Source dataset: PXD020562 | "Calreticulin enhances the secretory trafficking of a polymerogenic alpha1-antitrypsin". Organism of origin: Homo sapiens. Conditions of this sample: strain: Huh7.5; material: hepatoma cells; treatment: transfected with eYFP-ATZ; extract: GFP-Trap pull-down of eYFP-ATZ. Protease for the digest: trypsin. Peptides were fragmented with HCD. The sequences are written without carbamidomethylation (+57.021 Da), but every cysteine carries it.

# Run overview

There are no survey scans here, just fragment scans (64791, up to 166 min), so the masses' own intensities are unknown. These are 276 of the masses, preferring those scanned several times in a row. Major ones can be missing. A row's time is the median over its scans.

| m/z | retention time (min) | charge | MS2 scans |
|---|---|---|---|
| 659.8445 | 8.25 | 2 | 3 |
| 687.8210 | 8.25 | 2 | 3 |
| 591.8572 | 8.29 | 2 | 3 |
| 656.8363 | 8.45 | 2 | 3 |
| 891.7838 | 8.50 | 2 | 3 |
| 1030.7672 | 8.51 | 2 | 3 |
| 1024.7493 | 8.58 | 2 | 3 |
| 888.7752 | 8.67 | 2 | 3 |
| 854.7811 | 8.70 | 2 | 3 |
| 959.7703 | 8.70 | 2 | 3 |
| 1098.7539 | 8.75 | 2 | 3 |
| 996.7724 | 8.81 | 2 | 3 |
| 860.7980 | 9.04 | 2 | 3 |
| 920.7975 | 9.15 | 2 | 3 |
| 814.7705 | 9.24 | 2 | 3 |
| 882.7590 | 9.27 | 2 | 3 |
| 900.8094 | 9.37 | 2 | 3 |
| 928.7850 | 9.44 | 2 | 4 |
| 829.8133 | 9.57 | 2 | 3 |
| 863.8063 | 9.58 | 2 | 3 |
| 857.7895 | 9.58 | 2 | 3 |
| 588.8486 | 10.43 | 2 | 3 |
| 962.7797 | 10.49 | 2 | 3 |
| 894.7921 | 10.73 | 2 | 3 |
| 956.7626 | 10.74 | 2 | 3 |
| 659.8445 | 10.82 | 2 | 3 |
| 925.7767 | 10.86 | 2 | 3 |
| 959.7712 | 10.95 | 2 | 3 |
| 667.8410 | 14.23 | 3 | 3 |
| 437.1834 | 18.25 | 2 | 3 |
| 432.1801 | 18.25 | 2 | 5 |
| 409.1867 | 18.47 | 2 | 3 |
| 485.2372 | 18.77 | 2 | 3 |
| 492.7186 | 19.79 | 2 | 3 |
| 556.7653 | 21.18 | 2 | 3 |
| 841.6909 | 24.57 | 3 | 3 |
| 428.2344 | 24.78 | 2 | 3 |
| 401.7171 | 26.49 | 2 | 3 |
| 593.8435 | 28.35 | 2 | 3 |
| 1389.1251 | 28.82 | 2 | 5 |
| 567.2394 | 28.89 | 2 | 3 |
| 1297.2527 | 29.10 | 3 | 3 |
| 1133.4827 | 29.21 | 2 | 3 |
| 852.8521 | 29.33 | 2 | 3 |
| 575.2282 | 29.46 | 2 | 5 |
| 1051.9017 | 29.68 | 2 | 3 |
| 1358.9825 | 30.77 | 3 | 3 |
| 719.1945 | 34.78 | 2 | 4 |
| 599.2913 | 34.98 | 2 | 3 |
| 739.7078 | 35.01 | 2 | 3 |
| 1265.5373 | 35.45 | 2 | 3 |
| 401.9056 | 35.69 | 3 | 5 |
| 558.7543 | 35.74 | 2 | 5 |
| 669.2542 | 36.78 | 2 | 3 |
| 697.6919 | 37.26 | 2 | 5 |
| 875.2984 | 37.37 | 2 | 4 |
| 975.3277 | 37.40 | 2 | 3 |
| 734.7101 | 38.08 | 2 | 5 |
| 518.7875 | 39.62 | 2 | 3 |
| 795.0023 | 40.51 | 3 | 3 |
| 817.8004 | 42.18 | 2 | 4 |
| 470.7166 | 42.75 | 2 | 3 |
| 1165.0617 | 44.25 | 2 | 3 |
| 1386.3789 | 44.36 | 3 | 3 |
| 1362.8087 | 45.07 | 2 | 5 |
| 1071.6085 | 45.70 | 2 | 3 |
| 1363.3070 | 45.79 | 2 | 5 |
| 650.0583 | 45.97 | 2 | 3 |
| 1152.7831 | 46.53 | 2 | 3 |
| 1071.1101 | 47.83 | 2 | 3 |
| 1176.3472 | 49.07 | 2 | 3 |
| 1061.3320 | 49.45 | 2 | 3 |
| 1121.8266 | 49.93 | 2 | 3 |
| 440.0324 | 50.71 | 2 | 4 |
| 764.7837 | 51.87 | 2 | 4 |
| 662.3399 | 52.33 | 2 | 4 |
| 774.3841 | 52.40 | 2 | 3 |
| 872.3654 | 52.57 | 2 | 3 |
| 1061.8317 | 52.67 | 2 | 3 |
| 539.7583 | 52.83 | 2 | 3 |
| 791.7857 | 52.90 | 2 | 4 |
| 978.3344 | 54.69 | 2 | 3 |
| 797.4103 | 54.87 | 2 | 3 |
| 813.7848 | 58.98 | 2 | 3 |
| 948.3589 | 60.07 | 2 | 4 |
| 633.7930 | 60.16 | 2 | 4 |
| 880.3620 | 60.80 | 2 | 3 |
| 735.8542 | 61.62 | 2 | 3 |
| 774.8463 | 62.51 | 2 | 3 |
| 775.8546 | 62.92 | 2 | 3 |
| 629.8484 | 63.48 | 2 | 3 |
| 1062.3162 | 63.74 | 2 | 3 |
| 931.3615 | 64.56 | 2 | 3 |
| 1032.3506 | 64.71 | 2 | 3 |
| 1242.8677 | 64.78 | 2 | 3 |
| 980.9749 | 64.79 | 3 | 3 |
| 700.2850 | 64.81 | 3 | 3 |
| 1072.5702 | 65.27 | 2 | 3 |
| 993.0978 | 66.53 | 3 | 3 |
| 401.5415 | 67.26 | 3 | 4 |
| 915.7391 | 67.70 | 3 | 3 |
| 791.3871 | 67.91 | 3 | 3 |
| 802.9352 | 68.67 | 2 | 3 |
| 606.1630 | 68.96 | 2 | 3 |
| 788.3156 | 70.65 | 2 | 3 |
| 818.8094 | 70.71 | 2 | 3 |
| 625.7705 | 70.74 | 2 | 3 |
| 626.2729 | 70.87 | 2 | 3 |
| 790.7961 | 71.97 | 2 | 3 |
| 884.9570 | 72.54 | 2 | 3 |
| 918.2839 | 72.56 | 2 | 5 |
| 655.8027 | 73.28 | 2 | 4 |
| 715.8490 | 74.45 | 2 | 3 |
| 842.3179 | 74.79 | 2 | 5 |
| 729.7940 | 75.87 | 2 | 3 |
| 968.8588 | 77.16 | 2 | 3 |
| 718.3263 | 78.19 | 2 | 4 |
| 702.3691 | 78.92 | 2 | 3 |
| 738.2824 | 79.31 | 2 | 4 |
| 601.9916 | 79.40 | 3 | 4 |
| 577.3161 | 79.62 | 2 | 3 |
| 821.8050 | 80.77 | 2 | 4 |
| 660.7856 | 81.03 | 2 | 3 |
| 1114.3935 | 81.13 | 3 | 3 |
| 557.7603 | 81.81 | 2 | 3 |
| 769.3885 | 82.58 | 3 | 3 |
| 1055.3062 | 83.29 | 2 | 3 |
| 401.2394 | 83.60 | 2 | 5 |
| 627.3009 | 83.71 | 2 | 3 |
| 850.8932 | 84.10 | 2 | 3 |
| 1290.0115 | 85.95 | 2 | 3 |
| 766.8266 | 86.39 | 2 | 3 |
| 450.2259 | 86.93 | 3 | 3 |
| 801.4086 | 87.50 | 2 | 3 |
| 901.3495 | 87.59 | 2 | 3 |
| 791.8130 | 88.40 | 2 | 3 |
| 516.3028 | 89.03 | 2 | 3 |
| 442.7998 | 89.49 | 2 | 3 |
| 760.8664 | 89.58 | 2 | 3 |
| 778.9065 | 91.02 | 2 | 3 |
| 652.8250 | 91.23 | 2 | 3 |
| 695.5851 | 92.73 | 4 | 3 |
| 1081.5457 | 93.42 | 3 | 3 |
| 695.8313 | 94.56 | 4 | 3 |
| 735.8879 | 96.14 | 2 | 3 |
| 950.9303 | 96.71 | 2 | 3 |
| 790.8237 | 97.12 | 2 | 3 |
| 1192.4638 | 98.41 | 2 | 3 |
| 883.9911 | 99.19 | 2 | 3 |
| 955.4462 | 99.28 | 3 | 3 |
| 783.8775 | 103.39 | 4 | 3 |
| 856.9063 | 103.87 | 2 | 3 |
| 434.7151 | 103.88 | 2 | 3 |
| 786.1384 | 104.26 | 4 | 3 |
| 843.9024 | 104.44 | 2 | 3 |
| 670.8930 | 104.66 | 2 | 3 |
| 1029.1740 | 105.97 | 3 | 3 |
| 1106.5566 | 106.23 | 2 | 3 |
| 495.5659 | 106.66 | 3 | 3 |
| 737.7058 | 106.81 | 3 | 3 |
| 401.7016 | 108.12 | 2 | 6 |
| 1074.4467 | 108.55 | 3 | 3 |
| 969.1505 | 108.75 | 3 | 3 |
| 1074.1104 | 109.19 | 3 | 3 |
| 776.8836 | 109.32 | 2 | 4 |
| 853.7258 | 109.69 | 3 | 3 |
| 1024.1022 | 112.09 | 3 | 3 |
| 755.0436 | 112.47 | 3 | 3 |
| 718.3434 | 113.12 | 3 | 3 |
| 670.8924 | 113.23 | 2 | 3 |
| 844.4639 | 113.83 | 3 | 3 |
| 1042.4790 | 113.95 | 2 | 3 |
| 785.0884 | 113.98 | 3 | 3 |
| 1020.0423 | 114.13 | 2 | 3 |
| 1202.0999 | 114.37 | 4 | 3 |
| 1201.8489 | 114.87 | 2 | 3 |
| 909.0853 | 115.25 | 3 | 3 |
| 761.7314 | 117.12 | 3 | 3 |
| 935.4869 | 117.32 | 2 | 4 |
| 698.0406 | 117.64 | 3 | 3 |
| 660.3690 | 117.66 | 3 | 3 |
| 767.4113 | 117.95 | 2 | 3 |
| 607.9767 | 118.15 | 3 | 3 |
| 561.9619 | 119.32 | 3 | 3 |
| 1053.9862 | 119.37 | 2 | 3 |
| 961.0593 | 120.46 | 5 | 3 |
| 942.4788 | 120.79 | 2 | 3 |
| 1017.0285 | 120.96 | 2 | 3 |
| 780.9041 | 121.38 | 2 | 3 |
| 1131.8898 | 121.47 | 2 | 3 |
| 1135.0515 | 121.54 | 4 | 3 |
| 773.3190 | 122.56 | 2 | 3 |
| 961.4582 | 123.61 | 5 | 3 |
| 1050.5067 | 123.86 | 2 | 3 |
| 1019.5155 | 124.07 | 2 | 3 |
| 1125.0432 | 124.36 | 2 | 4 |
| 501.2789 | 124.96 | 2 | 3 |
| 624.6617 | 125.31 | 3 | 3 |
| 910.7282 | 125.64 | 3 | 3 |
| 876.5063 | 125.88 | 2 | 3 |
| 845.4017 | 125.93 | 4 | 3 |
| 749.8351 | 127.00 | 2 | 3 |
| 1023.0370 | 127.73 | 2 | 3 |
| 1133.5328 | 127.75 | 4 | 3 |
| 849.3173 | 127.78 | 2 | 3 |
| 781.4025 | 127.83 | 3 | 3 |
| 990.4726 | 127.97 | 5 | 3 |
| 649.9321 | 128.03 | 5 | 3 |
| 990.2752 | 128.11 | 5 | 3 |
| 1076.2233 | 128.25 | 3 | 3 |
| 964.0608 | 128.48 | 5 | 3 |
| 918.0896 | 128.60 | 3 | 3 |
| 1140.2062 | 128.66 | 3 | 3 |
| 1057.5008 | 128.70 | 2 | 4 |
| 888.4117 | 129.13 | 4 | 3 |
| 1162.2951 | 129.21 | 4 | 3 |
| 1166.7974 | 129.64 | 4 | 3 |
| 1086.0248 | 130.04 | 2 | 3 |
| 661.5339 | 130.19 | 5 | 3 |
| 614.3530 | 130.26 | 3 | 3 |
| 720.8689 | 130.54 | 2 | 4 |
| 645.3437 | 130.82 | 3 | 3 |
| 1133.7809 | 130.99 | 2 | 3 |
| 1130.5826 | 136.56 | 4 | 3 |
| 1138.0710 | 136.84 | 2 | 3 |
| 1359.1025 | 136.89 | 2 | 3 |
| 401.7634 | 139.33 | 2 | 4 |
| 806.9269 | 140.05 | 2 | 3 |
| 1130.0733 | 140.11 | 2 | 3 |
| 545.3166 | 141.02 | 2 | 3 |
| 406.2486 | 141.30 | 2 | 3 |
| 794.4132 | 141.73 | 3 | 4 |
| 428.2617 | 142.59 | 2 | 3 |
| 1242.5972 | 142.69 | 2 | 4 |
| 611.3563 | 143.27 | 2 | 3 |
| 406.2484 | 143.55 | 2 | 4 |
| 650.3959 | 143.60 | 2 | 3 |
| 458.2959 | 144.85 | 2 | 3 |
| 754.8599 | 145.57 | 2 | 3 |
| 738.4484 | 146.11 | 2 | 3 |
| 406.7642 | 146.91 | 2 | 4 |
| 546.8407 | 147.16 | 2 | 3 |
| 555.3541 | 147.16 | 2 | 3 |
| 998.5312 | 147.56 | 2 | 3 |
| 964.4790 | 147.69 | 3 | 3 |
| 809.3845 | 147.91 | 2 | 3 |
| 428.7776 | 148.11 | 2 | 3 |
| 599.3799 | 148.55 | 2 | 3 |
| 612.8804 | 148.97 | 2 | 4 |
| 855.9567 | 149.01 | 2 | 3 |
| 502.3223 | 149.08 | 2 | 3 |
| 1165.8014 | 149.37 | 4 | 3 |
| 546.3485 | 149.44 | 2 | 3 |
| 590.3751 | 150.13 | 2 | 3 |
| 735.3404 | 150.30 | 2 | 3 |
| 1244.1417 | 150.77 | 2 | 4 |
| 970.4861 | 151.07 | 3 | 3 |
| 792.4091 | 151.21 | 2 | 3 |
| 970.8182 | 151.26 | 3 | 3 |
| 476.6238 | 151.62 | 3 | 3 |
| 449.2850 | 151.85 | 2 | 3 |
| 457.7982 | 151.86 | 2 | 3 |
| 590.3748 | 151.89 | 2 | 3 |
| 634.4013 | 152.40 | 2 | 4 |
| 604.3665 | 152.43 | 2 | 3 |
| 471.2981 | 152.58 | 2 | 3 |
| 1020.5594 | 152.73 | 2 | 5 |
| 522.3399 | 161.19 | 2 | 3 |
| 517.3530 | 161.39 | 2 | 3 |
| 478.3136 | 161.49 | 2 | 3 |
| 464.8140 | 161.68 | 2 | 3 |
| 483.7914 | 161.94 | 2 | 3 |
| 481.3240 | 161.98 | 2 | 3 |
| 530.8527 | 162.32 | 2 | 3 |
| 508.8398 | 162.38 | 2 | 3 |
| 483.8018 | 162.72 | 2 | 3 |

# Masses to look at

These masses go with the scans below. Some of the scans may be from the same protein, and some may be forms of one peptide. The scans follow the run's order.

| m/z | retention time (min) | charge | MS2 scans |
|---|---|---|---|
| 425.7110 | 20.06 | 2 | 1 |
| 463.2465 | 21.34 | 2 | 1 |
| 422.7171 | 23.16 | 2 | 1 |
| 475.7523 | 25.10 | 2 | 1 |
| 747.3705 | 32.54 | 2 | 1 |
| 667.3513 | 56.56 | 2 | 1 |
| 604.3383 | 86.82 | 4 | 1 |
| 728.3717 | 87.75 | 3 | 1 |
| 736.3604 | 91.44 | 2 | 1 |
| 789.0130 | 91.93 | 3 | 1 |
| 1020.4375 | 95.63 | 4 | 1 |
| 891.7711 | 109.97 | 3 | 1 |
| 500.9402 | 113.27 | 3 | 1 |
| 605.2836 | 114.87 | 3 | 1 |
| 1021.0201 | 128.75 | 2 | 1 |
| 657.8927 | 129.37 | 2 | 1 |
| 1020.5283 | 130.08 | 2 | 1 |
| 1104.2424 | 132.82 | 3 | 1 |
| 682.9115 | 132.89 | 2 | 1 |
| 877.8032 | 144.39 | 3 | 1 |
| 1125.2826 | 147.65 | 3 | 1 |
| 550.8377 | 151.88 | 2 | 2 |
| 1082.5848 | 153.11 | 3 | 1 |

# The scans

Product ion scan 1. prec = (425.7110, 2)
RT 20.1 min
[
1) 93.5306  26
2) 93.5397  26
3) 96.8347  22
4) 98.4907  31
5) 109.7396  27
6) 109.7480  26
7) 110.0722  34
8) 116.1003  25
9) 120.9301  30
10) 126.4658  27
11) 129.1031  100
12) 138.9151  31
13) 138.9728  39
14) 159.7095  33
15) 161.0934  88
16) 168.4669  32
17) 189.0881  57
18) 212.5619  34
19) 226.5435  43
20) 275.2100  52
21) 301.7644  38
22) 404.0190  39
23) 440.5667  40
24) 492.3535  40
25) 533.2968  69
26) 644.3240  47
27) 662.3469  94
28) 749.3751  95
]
Call: TSEEEKK
Assignment confidence: highly likely, 95%
Ion assignments:
275.21: y2
533.30: y4
662.35: y5
749.38: y6
189.09: b2
129.10: y1-H2O
644.32: y5-H2O
161.09: a2

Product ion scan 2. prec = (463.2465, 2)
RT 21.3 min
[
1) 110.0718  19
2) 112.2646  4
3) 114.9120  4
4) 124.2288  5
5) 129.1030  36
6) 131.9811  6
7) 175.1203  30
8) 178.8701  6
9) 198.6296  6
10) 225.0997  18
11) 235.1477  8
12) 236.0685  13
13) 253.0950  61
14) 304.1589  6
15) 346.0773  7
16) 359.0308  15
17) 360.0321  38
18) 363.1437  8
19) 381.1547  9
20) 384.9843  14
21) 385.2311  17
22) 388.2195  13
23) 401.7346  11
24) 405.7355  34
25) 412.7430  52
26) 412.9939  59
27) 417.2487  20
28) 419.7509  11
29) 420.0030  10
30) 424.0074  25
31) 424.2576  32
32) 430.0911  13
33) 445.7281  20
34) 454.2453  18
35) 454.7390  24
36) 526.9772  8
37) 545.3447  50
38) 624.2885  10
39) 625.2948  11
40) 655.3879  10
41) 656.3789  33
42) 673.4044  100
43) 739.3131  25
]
Call: DHQKLER
Assignment confidence: almost certain, 99%
Ion assignments:
175.12: y1
417.25: y3
545.34: y4
673.40: y5
405.74: y6++
253.10: b2
381.15: b3
655.39: y5-H2O
656.38: y5-NH3
363.14: b3-H2O
225.10: a2
454.25: prec-H2O++
454.74: prec-NH3++
110.07: H immonium

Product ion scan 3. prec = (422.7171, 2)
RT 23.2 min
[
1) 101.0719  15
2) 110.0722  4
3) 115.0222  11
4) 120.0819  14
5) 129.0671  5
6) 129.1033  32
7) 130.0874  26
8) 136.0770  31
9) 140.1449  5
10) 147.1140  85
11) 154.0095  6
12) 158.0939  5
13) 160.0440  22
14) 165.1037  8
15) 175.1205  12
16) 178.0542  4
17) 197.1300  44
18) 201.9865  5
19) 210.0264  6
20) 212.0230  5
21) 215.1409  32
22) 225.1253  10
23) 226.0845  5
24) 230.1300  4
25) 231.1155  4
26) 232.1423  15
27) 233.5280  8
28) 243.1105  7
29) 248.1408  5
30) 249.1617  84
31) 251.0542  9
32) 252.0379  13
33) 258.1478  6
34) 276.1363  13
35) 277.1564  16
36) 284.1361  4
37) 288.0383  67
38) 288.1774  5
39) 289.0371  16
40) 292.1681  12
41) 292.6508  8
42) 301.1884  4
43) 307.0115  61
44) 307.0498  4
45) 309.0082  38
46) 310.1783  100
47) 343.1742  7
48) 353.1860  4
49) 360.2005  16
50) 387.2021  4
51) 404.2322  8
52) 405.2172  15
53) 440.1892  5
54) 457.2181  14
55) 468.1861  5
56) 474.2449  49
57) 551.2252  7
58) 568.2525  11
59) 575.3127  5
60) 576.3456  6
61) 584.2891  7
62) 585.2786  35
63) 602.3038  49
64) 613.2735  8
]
Call: ELQNQGR
Assignment confidence: almost certain, 99%
Ion assignments:
175.12: y1
232.14: y2
360.20: y3
474.24: y4
602.30: y5
158.09: y1-NH3
343.17: y3-NH3
457.22: y4-NH3
585.28: y5-NH3
225.13: b2-H2O
353.19: b3-H2O
215.14: a2
101.07: Q immonium

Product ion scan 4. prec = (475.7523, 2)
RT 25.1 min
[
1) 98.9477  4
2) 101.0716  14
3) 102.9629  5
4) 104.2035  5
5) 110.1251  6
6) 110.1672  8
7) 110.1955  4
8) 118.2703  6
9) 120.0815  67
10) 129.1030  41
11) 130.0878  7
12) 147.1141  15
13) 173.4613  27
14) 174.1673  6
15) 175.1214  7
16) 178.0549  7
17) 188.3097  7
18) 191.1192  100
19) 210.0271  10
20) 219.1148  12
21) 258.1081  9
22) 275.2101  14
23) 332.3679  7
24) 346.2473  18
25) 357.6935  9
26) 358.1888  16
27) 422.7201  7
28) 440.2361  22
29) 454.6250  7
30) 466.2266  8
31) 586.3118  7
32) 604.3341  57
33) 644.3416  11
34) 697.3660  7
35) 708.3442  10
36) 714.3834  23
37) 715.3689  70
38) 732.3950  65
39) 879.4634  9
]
Call: AFQEEAKK
Assignment confidence: almost certain, 99%
Ion assignments:
147.11: y1
275.21: y2
346.25: y3
604.33: y5
732.40: y6
879.46: y7
440.24: y7++
219.11: b2
129.10: y1-H2O
130.09: y1-NH3
714.38: y6-H2O
715.37: y6-NH3
357.69: y6-H2O++
358.19: y6-NH3++
191.12: a2
258.11: internal QE
101.07: Q immonium
120.08: F immonium

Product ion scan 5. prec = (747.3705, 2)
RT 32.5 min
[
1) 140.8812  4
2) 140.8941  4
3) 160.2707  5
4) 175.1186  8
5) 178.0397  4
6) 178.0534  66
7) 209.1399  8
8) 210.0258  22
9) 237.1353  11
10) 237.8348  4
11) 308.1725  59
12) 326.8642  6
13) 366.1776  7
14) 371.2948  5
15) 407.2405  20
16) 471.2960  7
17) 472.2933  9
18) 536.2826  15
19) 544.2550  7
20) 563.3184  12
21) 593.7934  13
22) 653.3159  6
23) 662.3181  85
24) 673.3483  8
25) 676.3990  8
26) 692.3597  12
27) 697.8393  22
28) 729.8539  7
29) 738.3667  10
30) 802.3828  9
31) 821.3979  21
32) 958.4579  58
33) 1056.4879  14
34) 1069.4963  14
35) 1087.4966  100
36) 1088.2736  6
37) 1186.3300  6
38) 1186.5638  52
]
Call: VAHVEHEETLSSR
Assignment confidence: almost certain, 99%
Ion assignments:
175.12: y1
563.32: y5
692.36: y6
821.40: y7
958.46: y8
1087.50: y9
544.26: y9++
1186.56: y10
593.79: y10++
662.32: y11++
697.84: y12++
308.17: b3
407.24: b4
536.28: b5
673.35: b6
802.38: b7
1069.50: y9-H2O
653.32: y11-H2O++
738.37: prec-H2O++
209.14: internal HV-CO
237.14: internal HV
366.18: internal HVE

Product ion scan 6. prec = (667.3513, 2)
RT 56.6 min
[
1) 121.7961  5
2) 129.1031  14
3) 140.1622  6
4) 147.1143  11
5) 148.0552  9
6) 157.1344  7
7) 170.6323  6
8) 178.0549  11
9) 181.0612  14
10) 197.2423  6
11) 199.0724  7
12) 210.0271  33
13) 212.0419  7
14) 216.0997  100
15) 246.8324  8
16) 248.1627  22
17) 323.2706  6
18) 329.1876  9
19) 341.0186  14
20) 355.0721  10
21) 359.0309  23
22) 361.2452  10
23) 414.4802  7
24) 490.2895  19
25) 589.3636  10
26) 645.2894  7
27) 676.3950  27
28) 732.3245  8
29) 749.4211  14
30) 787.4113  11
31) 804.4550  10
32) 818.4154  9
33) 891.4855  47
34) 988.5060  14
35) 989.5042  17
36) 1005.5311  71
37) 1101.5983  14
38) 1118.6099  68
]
Call: SQLNSQSVEITK
Assignment confidence: almost certain, 99%
Ion assignments:
147.11: y1
248.16: y2
361.25: y3
490.29: y4
589.36: y5
676.40: y6
804.46: y7
891.49: y8
1005.53: y9
1118.61: y10
216.10: b2
329.19: b3
129.10: y1-H2O
988.51: y9-NH3
1101.60: y10-NH3
199.07: b2-NH3
989.50: y9-NH3 13C

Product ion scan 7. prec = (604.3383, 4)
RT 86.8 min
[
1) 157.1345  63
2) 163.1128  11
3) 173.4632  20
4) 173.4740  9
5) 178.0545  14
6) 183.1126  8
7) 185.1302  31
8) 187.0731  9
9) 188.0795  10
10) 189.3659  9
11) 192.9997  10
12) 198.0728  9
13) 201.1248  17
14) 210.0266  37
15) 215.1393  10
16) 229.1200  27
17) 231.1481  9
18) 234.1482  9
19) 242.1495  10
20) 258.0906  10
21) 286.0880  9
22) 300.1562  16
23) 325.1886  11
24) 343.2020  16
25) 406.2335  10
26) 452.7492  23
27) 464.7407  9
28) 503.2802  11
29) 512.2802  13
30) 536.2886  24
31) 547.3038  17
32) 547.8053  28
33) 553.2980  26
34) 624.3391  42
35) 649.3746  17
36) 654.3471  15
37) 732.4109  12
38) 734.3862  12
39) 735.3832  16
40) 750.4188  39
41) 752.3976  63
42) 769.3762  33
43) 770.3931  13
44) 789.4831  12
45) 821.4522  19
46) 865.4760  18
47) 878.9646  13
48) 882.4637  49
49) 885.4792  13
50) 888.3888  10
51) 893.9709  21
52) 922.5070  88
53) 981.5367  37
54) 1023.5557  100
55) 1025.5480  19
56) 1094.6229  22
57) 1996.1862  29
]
Call: LRVHGACLPTKSVLFLFYHR
Assignment confidence: less likely, 30%
Also possible: something unlisted (more likely than not, 70%)
Ion assignments:
735.38: y5
882.46: y6
1094.62: y8
547.81: y8++
503.28: y12+++
1023.56: y17++
553.30: b10++

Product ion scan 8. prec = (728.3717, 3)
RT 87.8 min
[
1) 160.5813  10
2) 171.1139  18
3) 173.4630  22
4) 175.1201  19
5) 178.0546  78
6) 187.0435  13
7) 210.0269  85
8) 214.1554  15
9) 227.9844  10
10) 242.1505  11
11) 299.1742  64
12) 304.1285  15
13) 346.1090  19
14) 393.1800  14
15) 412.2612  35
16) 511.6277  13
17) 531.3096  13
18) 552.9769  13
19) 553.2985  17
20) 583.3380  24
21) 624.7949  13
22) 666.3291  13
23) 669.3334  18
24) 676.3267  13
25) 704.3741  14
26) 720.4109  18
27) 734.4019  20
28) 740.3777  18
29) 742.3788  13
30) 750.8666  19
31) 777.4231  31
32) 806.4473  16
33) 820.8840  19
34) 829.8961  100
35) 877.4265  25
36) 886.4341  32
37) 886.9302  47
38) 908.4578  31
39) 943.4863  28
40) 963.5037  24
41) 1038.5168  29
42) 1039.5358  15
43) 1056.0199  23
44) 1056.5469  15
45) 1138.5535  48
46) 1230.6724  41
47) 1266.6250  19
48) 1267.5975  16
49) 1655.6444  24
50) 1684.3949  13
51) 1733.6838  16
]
Call: GLQIIGTYAQTEMGHGTHLR
Assignment confidence: almost certain, 99%
Ion assignments:
175.12: y1
583.34: y5
720.41: y6
777.42: y7
908.46: y8
1138.55: y10
1266.63: y11
669.33: y12++
750.87: y13++
829.90: y15++
886.43: y16++
171.11: b2
299.17: b3
412.26: b4
624.79: y11-H2O++
877.43: y16-H2O++
820.88: b16-NH3++
214.16: internal LQ-CO
242.15: internal LQ
393.18: internal GTYA
886.93: y16++ 13C

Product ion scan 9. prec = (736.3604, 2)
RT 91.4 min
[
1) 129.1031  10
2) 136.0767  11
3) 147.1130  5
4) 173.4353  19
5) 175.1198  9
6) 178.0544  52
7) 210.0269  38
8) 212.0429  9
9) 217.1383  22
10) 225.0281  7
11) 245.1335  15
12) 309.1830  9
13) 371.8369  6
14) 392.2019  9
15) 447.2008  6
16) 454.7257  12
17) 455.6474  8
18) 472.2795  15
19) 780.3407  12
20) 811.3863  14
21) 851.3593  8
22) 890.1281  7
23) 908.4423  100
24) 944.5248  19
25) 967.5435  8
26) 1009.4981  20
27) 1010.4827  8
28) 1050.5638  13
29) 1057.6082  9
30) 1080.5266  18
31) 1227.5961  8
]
Call: MLFATPPSSTYEK
Assignment confidence: almost certain, 99%
Ion assignments:
147.11: y1
811.39: y7
908.44: y8
454.73: y8++
1009.50: y9
1080.53: y10
1227.60: y11
245.13: b2
392.20: b3
129.10: y1-H2O
217.14: a2
136.08: Y immonium

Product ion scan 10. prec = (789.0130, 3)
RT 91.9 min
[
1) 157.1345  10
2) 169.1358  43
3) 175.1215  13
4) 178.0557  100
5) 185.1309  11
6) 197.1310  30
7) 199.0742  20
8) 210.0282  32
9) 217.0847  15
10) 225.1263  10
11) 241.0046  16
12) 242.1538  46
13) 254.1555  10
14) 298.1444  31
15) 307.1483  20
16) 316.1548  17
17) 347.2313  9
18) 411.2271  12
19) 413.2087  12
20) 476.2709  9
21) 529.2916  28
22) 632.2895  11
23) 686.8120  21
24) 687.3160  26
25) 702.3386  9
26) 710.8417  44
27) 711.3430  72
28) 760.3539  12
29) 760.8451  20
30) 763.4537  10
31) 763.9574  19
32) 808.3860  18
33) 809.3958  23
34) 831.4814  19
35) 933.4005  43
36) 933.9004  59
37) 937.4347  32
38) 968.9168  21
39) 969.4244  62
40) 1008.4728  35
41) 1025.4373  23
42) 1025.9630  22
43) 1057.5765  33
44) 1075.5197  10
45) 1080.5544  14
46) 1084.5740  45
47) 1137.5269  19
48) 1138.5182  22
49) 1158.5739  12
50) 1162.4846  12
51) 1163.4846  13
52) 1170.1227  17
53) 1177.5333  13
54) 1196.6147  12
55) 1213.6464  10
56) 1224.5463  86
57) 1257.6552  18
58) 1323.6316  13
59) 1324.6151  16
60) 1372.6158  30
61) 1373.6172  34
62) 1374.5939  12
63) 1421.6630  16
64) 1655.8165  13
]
Call: ESVLAGCEFPLHQENSEMCK
Assignment confidence: highly likely, 90%
Ion assignments:
307.15: y2
1162.48: y9
1372.62: y11
686.81: y11++
760.35: y12++
933.40: y15++
968.92: y16++
217.08: b2
316.15: b3
199.07: b2-H2O
298.14: b3-H2O
411.23: b4-H2O
687.32: y11++ 13C
933.90: y15++ 13C
1163.48: y9 13C
1373.62: y11 13C

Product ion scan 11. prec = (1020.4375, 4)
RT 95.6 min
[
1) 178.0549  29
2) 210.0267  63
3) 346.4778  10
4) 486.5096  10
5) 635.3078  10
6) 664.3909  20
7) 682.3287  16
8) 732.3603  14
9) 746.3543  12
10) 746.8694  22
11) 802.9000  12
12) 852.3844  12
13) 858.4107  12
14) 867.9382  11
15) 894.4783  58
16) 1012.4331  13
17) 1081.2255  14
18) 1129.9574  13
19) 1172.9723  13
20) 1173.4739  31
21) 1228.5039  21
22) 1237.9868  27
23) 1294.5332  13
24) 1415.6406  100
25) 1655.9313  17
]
Call: LKDLGHPVEEEDELESGDQEDEDDESEDPGKDLDHI picked at isotope +1
Assignment confidence: about even, 45%
Also possible: LKDLGHPVEEEDELESGDQ(+0.98)EDEDDESEDPGKDLDHI (less likely, 10%); something unlisted (about even, 45%)
Deamidation and a 13C precursor both add about 1 Da.
Ion assignments (top candidate):
894.48: y8
1172.97: y21++
664.39: b6
746.35: b13++
802.90: b14++
1228.50: y22-H2O++
858.41: b15-H2O++
1173.47: y21++ 13C

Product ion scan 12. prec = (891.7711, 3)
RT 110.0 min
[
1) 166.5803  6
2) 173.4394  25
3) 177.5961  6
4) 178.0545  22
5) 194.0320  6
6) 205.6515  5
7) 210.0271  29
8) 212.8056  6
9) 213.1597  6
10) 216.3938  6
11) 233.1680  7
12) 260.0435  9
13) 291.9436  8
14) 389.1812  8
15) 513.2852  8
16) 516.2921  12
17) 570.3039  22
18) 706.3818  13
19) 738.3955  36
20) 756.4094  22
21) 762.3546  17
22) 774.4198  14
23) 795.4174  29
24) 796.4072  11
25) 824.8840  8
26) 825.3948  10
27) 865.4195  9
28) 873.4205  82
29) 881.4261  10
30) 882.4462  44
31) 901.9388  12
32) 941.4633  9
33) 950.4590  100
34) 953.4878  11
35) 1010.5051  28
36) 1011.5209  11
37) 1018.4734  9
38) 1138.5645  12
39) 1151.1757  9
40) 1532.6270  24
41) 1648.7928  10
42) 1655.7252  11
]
Call: GFTGLQGLPGPPGPSGDQGASGPAGPSGPR
Assignment confidence: highly likely, 90%
Ion assignments:
513.29: y5
570.30: y6
738.40: y8
795.42: y9
882.45: y10
953.49: y11
1010.51: y12
1138.56: y13
1648.79: y19
824.88: y19++
873.42: y20++
901.94: y21++
950.46: y22++
774.42: b8
865.42: y10-NH3
941.46: y22-H2O++
756.41: b8-H2O

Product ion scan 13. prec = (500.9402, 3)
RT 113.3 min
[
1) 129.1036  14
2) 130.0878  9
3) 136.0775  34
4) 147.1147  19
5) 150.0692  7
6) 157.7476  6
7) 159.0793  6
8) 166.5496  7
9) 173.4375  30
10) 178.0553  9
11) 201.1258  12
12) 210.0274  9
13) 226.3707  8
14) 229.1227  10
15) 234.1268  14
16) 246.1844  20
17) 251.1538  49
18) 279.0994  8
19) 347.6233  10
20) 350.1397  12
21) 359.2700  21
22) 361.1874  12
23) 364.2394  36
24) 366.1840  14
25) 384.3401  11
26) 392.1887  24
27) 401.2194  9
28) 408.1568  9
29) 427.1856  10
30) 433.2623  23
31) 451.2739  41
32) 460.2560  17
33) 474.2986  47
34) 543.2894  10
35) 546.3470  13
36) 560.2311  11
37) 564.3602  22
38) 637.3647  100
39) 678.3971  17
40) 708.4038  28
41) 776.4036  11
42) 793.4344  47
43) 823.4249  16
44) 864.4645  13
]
Call: LHLSLNDAYDLVK
Assignment confidence: almost certain, 99%
Ion assignments:
147.11: y1
246.18: y2
359.27: y3
474.30: y4
637.36: y5
708.40: y6
823.42: y7
251.15: b2
364.24: b3
451.27: b4
564.36: b5
678.40: b6
793.43: b7
864.46: b8
129.10: y1-H2O
130.09: y1-NH3
433.26: b4-H2O
546.35: b5-H2O
776.40: b7-NH3
201.13: internal LS
229.12: internal DL
279.10: internal YD
350.14: internal DAY
392.19: internal YDL
136.08: Y immonium

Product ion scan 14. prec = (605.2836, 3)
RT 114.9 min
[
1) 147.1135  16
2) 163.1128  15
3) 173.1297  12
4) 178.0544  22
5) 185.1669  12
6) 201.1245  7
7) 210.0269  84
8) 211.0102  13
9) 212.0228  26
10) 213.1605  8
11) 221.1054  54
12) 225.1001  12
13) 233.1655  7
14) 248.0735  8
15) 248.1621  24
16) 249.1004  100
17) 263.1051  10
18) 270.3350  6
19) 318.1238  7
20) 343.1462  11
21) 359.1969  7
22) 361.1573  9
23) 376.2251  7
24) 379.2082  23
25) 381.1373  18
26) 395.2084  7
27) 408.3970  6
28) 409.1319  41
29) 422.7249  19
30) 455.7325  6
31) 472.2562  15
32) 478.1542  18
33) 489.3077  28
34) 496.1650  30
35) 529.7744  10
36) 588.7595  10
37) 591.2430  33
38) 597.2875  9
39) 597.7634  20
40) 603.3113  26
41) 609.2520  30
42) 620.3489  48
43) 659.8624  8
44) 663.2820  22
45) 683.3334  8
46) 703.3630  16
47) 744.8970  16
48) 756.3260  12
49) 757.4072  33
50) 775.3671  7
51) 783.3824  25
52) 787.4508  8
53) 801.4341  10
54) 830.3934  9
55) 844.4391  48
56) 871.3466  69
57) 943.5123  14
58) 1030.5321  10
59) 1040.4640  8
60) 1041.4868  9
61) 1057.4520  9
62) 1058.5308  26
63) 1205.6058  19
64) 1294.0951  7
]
Call: (-17.03)-QHCSLFDVSHMLQTK
Assignment confidence: almost certain, 99%
Ion assignments:
147.11: y1
248.16: y2
376.23: y3
489.31: y4
620.35: y5
757.41: y6
379.21: y6++
844.44: y7
422.72: y7++
943.51: y8
472.26: y8++
1058.53: y9
529.77: y9++
1205.61: y10
603.31: y10++
703.36: y12++
783.38: y13++
249.10: b2
409.13: b3
496.17: b4
609.25: b5
756.33: b6
871.35: b7
1057.45: b9
597.76: b10++
663.28: b11++
359.20: y3-NH3
478.15: b4-H2O
591.24: b5-H2O
588.76: b10-H2O++
221.11: a2
381.14: a3
173.13: internal SL-CO
201.12: internal SL
225.10: internal SH
248.07: internal CS
263.11: internal FD
343.15: internal CSL-H2O
361.16: internal CSL

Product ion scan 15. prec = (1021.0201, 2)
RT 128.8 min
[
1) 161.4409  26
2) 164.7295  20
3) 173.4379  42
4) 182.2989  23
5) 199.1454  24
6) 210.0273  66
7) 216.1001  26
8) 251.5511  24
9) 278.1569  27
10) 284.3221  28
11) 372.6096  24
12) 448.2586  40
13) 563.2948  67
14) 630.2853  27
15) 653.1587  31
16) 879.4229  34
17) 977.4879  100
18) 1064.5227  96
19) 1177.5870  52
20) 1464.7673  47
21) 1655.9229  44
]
Call: VVSQYSSLLSPMSVN(+0.98)AVMK
Assignment confidence: highly likely, 90%
Ion assignments:
278.16: y2
448.26: y4
563.29: y5
977.49: y9
1064.52: y10
1177.59: y11
1464.77: y14
199.15: b2
216.10: internal SQ

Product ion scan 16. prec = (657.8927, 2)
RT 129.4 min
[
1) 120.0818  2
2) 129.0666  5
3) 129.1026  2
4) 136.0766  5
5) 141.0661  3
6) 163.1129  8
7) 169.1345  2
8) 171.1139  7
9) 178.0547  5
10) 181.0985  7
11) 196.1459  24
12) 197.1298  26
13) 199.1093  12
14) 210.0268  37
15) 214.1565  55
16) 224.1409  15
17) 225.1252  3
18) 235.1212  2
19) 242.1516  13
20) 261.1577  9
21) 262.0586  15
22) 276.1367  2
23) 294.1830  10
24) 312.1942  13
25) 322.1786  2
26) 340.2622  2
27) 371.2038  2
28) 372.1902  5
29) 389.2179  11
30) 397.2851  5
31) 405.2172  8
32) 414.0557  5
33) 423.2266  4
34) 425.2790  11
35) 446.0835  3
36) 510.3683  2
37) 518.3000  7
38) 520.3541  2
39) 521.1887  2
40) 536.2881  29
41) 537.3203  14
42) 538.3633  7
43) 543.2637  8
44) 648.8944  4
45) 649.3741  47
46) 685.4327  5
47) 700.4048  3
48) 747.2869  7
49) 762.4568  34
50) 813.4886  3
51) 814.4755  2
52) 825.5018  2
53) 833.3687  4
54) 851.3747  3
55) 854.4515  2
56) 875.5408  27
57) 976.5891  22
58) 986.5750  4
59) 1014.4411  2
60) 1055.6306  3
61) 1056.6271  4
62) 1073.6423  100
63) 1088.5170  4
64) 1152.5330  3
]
Call: QLPTLILFQGGK
Assignment confidence: almost certain, 99%
Ion assignments:
261.16: y3
389.22: y4
536.29: y5
649.37: y6
762.46: y7
875.54: y8
976.59: y9
1073.64: y10
537.32: y10++
242.15: b2
129.10: y1-H2O
371.20: y4-H2O
372.19: y4-NH3
1055.63: y10-H2O
224.14: b2-H2O
225.13: b2-NH3
322.18: b3-NH3
423.23: b4-NH3
214.16: a2
648.89: prec-H2O++
171.11: internal PT-CO
181.10: internal PT-H2O
199.11: internal PT
276.14: internal FQ
294.18: internal LPT-H2O
312.19: internal LPT
340.26: internal LIL
425.28: internal LPTL
538.36: internal PTLIL
685.43: internal PTLILF
120.08: F immonium
1056.63: y10-H2O 13C

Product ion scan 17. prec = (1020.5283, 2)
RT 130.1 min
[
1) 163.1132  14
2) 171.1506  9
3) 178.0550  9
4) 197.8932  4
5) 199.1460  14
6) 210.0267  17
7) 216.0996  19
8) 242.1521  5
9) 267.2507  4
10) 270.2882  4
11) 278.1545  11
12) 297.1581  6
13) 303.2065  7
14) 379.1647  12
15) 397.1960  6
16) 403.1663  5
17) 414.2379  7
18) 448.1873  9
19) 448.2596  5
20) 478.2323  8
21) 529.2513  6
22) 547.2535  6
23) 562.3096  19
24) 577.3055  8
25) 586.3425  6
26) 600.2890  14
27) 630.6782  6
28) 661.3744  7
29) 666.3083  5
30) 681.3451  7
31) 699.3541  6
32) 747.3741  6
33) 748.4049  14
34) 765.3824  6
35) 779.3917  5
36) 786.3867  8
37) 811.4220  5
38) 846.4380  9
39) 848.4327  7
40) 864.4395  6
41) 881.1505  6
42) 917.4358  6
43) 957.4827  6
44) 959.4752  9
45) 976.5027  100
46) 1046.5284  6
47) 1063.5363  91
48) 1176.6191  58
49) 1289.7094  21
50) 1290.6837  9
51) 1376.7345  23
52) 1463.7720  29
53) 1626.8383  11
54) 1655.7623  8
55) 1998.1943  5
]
Against scan 15, this peptide measures about 0.98 Da lighter. The peaks in common include that scan's b2, y2 and y4. Moved by the same mass: that scan's y5 to 562.31, y9 to 976.50, y10 to 1063.54, y11 to 1176.62, y14 to 1463.77.
Call: VVSQYSSLLSPMSVNAVMK
Assignment confidence: almost certain, 99%
Ion assignments:
278.15: y2
448.26: y4
562.31: y5
661.37: y6
748.40: y7
976.50: y9
1063.54: y10
1176.62: y11
1289.71: y12
1376.73: y13
1463.77: y14
1626.84: y15
199.15: b2
414.24: b4
577.31: b5
864.44: b8
959.48: y9-NH3
846.44: b8-H2O
171.15: a2
216.10: internal SQ
379.16: internal SQY
403.17: internal SPMS
478.23: internal VSQY
529.25: internal PMSVN
600.29: internal PMSVNA

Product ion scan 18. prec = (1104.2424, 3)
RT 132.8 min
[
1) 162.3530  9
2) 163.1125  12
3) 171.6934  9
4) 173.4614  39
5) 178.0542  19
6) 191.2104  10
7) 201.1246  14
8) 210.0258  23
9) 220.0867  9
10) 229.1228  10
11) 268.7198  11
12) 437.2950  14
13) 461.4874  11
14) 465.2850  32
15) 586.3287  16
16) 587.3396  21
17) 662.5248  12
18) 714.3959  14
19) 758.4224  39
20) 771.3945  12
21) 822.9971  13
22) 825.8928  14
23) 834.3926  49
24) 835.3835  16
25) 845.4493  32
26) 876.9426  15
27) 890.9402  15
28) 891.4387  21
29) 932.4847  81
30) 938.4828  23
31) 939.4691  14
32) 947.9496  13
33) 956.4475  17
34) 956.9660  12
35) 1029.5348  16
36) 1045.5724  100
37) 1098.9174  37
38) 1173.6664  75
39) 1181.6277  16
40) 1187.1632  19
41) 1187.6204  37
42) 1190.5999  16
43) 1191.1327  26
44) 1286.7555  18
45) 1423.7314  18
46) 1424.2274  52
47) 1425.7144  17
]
Call: IITHPNFN(+0.98)GNTLDNDIMLIKLSSPATLNSR
Assignment confidence: more likely than not, 70%
Also possible: IITHPN(+0.98)FNGNTLDNDIMLIKLSSPATLNSR (less likely, 10%); IITHPNFNGN(+0.98)TLDNDIMLIKLSSPATLNSR (less likely, 5%); something unlisted (less likely, 15%)
The peaks do not settle the modification site.
Ion assignments (top candidate):
758.42: y7
845.45: y8
932.48: y9
1045.57: y10
1173.67: y11
587.34: y11++
1286.76: y12
1423.73: y26++
465.29: b4
938.48: b8
834.39: b15++
890.94: b16++
956.45: b17++
947.95: b17-NH3++
1181.63: b21-NH3++
201.12: internal LS
891.44: b16++ 13C
1424.23: y26++ 13C

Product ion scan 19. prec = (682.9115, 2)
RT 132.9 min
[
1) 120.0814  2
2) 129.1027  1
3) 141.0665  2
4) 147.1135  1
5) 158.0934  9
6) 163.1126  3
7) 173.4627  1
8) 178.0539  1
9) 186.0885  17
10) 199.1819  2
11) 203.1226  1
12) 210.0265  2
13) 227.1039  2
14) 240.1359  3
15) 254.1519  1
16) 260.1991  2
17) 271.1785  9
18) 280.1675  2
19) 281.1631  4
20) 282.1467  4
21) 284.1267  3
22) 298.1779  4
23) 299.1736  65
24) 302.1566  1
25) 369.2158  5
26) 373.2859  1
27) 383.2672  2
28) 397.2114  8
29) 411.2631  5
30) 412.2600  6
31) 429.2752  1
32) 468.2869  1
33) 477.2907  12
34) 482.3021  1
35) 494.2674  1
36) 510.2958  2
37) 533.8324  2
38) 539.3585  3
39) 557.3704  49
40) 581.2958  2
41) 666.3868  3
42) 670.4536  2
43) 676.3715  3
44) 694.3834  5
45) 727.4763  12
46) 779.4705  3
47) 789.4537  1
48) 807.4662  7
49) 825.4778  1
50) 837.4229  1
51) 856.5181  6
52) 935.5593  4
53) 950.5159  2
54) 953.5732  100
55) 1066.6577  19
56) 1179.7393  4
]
Call: NALLPEGIPSLLK
Assignment confidence: almost certain, 99%
Ion assignments:
147.11: y1
260.20: y2
373.29: y3
557.37: y5
670.45: y6
727.48: y7
856.52: y8
953.57: y9
477.29: y9++
1066.66: y10
533.83: y10++
1179.74: y11
186.09: b2
299.17: b3
412.26: b4
129.10: y1-H2O
539.36: y5-H2O
935.56: y9-H2O
468.29: y9-H2O++
281.16: b3-H2O
282.15: b3-NH3
158.09: a2
271.18: a3
227.10: internal PE
280.17: internal IPS-H2O
284.13: internal PEG
298.18: internal IPS
397.21: internal LPEG
411.26: internal IPSL
494.27: internal PEGIP
581.30: internal PEGIPS

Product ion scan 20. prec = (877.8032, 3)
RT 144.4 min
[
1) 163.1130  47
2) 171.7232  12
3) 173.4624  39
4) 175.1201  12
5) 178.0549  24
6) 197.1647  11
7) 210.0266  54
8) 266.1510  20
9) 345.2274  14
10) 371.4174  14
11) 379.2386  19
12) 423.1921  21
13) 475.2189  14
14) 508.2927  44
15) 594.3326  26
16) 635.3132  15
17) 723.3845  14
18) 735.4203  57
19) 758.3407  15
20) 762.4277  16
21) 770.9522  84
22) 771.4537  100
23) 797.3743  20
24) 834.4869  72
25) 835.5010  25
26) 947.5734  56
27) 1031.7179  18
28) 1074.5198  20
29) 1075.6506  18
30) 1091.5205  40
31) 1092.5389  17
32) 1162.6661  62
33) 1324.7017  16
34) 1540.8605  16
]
Call: FFGPNAEISQPPALSQLVNLYLGR
Assignment confidence: highly likely, 90%
Ion assignments:
175.12: y1
345.23: y3
508.29: y4
735.42: y6
834.49: y7
947.57: y8
1162.67: y10
770.95: y14++
1091.52: b10
266.15: internal PPA
379.24: internal PPAL
594.33: internal PPALSQ
771.45: y14++ 13C

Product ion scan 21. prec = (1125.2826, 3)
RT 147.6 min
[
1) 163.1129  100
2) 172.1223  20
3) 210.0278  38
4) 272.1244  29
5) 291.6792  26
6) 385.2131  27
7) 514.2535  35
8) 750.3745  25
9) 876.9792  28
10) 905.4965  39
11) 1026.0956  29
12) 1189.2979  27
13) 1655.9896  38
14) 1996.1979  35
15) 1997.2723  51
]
Call: DVGLEVLDNALLALQGPTAAQVLQAGVADDLRK
Assignment confidence: about even, 60%
Also possible: something unlisted (about even, 40%)
Ion assignments:
876.98: y17++
905.50: y18++
272.12: b3
385.21: b4
514.25: b5

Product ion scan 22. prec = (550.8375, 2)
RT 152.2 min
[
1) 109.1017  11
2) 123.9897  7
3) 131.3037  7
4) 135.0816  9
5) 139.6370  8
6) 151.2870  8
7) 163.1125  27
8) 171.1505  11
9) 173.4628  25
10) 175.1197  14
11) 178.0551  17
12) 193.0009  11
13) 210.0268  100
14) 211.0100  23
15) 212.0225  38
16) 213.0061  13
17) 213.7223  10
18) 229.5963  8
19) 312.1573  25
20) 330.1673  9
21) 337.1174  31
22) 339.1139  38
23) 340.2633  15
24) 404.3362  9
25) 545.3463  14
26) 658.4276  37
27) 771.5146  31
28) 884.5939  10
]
Call: EISLLKELR
Assignment confidence: more likely than not, 80%
Also possible: ESIILKLER (less likely, 10%)
Another sequence also explains some of the peaks.
Ion assignments (top candidate):
175.12: y1
545.35: y4
658.43: y5
771.51: y6
330.17: b3
312.16: b3-H2O

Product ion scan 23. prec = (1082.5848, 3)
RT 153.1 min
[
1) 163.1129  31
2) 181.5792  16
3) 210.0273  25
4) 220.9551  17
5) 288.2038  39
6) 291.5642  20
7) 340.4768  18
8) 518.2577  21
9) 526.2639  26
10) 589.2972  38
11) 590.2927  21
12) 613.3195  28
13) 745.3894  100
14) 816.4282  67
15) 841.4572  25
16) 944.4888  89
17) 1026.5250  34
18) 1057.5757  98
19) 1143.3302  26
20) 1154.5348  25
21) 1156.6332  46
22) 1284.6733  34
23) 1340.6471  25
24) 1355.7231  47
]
Call: DVGLEVLDNALLALQGPTAAQVLQAGVADDLR
Assignment confidence: highly likely, 90%
Ion assignments:
288.20: y2
518.26: y4
589.30: y5
745.39: y7
816.43: y8
944.49: y9
1057.58: y10
1156.63: y11
1284.67: y12
1355.72: y13
841.46: y17++
613.32: b6
1026.53: b10

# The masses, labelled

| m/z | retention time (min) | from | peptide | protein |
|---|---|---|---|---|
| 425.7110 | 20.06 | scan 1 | TSEEEKK | RMDN1 (or a close relative) |
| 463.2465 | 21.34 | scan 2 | DHQKLER | CAMK2D (or a close relative) |
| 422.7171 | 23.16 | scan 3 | ELQNQGR | AMT (or a close relative) |
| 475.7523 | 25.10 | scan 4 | AFQEEAKK | SPECC1L |
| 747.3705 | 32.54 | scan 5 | VAHVEHEETLSSR | GPC3 |
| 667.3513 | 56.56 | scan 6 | SQLNSQSVEITK | USO1 |
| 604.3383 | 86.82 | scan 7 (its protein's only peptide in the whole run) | LRVHGACLPTKSVLFLFYHR (only a guess) | WWC2, if the peptide is right (rests on one peptide) |
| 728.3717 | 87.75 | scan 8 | GLQIIGTYAQTEMGHGTHLR | ACOX1 |
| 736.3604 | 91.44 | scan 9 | MLFATPPSSTYEK | RMDN1 |
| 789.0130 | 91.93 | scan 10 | ESVLAGCEFPLHQENSEMCK | MTTP |
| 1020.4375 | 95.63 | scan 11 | LKDLGHPVEEEDELESGDQEDEDDESEDPGKDLDHI picked at isotope +1 (only a guess) | USO1, if the peptide is right |
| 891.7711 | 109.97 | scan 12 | GFTGLQGLPGPPGPSGDQGASGPAGPSGPR | COL2A1 |
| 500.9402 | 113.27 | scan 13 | LHLSLNDAYDLVK | DUSP9 |
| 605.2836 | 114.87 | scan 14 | (-17.03)-QHCSLFDVSHMLQTK | AMT |
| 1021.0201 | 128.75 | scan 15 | VVSQYSSLLSPMSVN(+0.98)AVMK | CCT4 |
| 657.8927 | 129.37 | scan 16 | QLPTLILFQGGK | TMX2 |
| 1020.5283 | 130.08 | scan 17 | VVSQYSSLLSPMSVNAVMK | CCT4 |
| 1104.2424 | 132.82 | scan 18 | IITHPNFN(+0.98)GNTLDNDIMLIKLSSPATLNSR (site uncertain) | Trypsin (P00761) of Sus scrofa, a contaminant |
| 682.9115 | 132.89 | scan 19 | NALLPEGIPSLLK | MTTP |
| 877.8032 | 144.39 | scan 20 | FFGPNAEISQPPALSQLVNLYLGR | TCF25 |
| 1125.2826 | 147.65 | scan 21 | DVGLEVLDNALLALQGPTAAQVLQAGVADDLRK (uncertain) | AMT, if the peptide is right |
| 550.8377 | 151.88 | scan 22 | EISLLKELR (uncertain) | - |
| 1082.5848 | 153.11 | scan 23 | DVGLEVLDNALLALQGPTAAQVLQAGVADDLR | AMT |

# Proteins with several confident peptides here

- Scans 1 and 9: 2 peptides of Regulator of microtubule dynamics protein 1 (RMDN1, Q96DB5). These scans cover residues 134-140 and 231-243 of its 314 residues. 1 of the peptides could also come from a close relative.
- Scans 3, 14 and 23: 3 peptides of Aminomethyltransferase, mitochondrial (AMT, P48728). These scans cover residues 74-88 and 162-200 of its 403 residues. 1 of the peptides could also come from a close relative. Scan 21 may belong here too.
- Scans 10 and 19: 2 peptides of Microsomal triglyceride transfer protein large subunit (MTTP, P55157). These scans cover residues 479-491 and 860-879 of its 894 residues.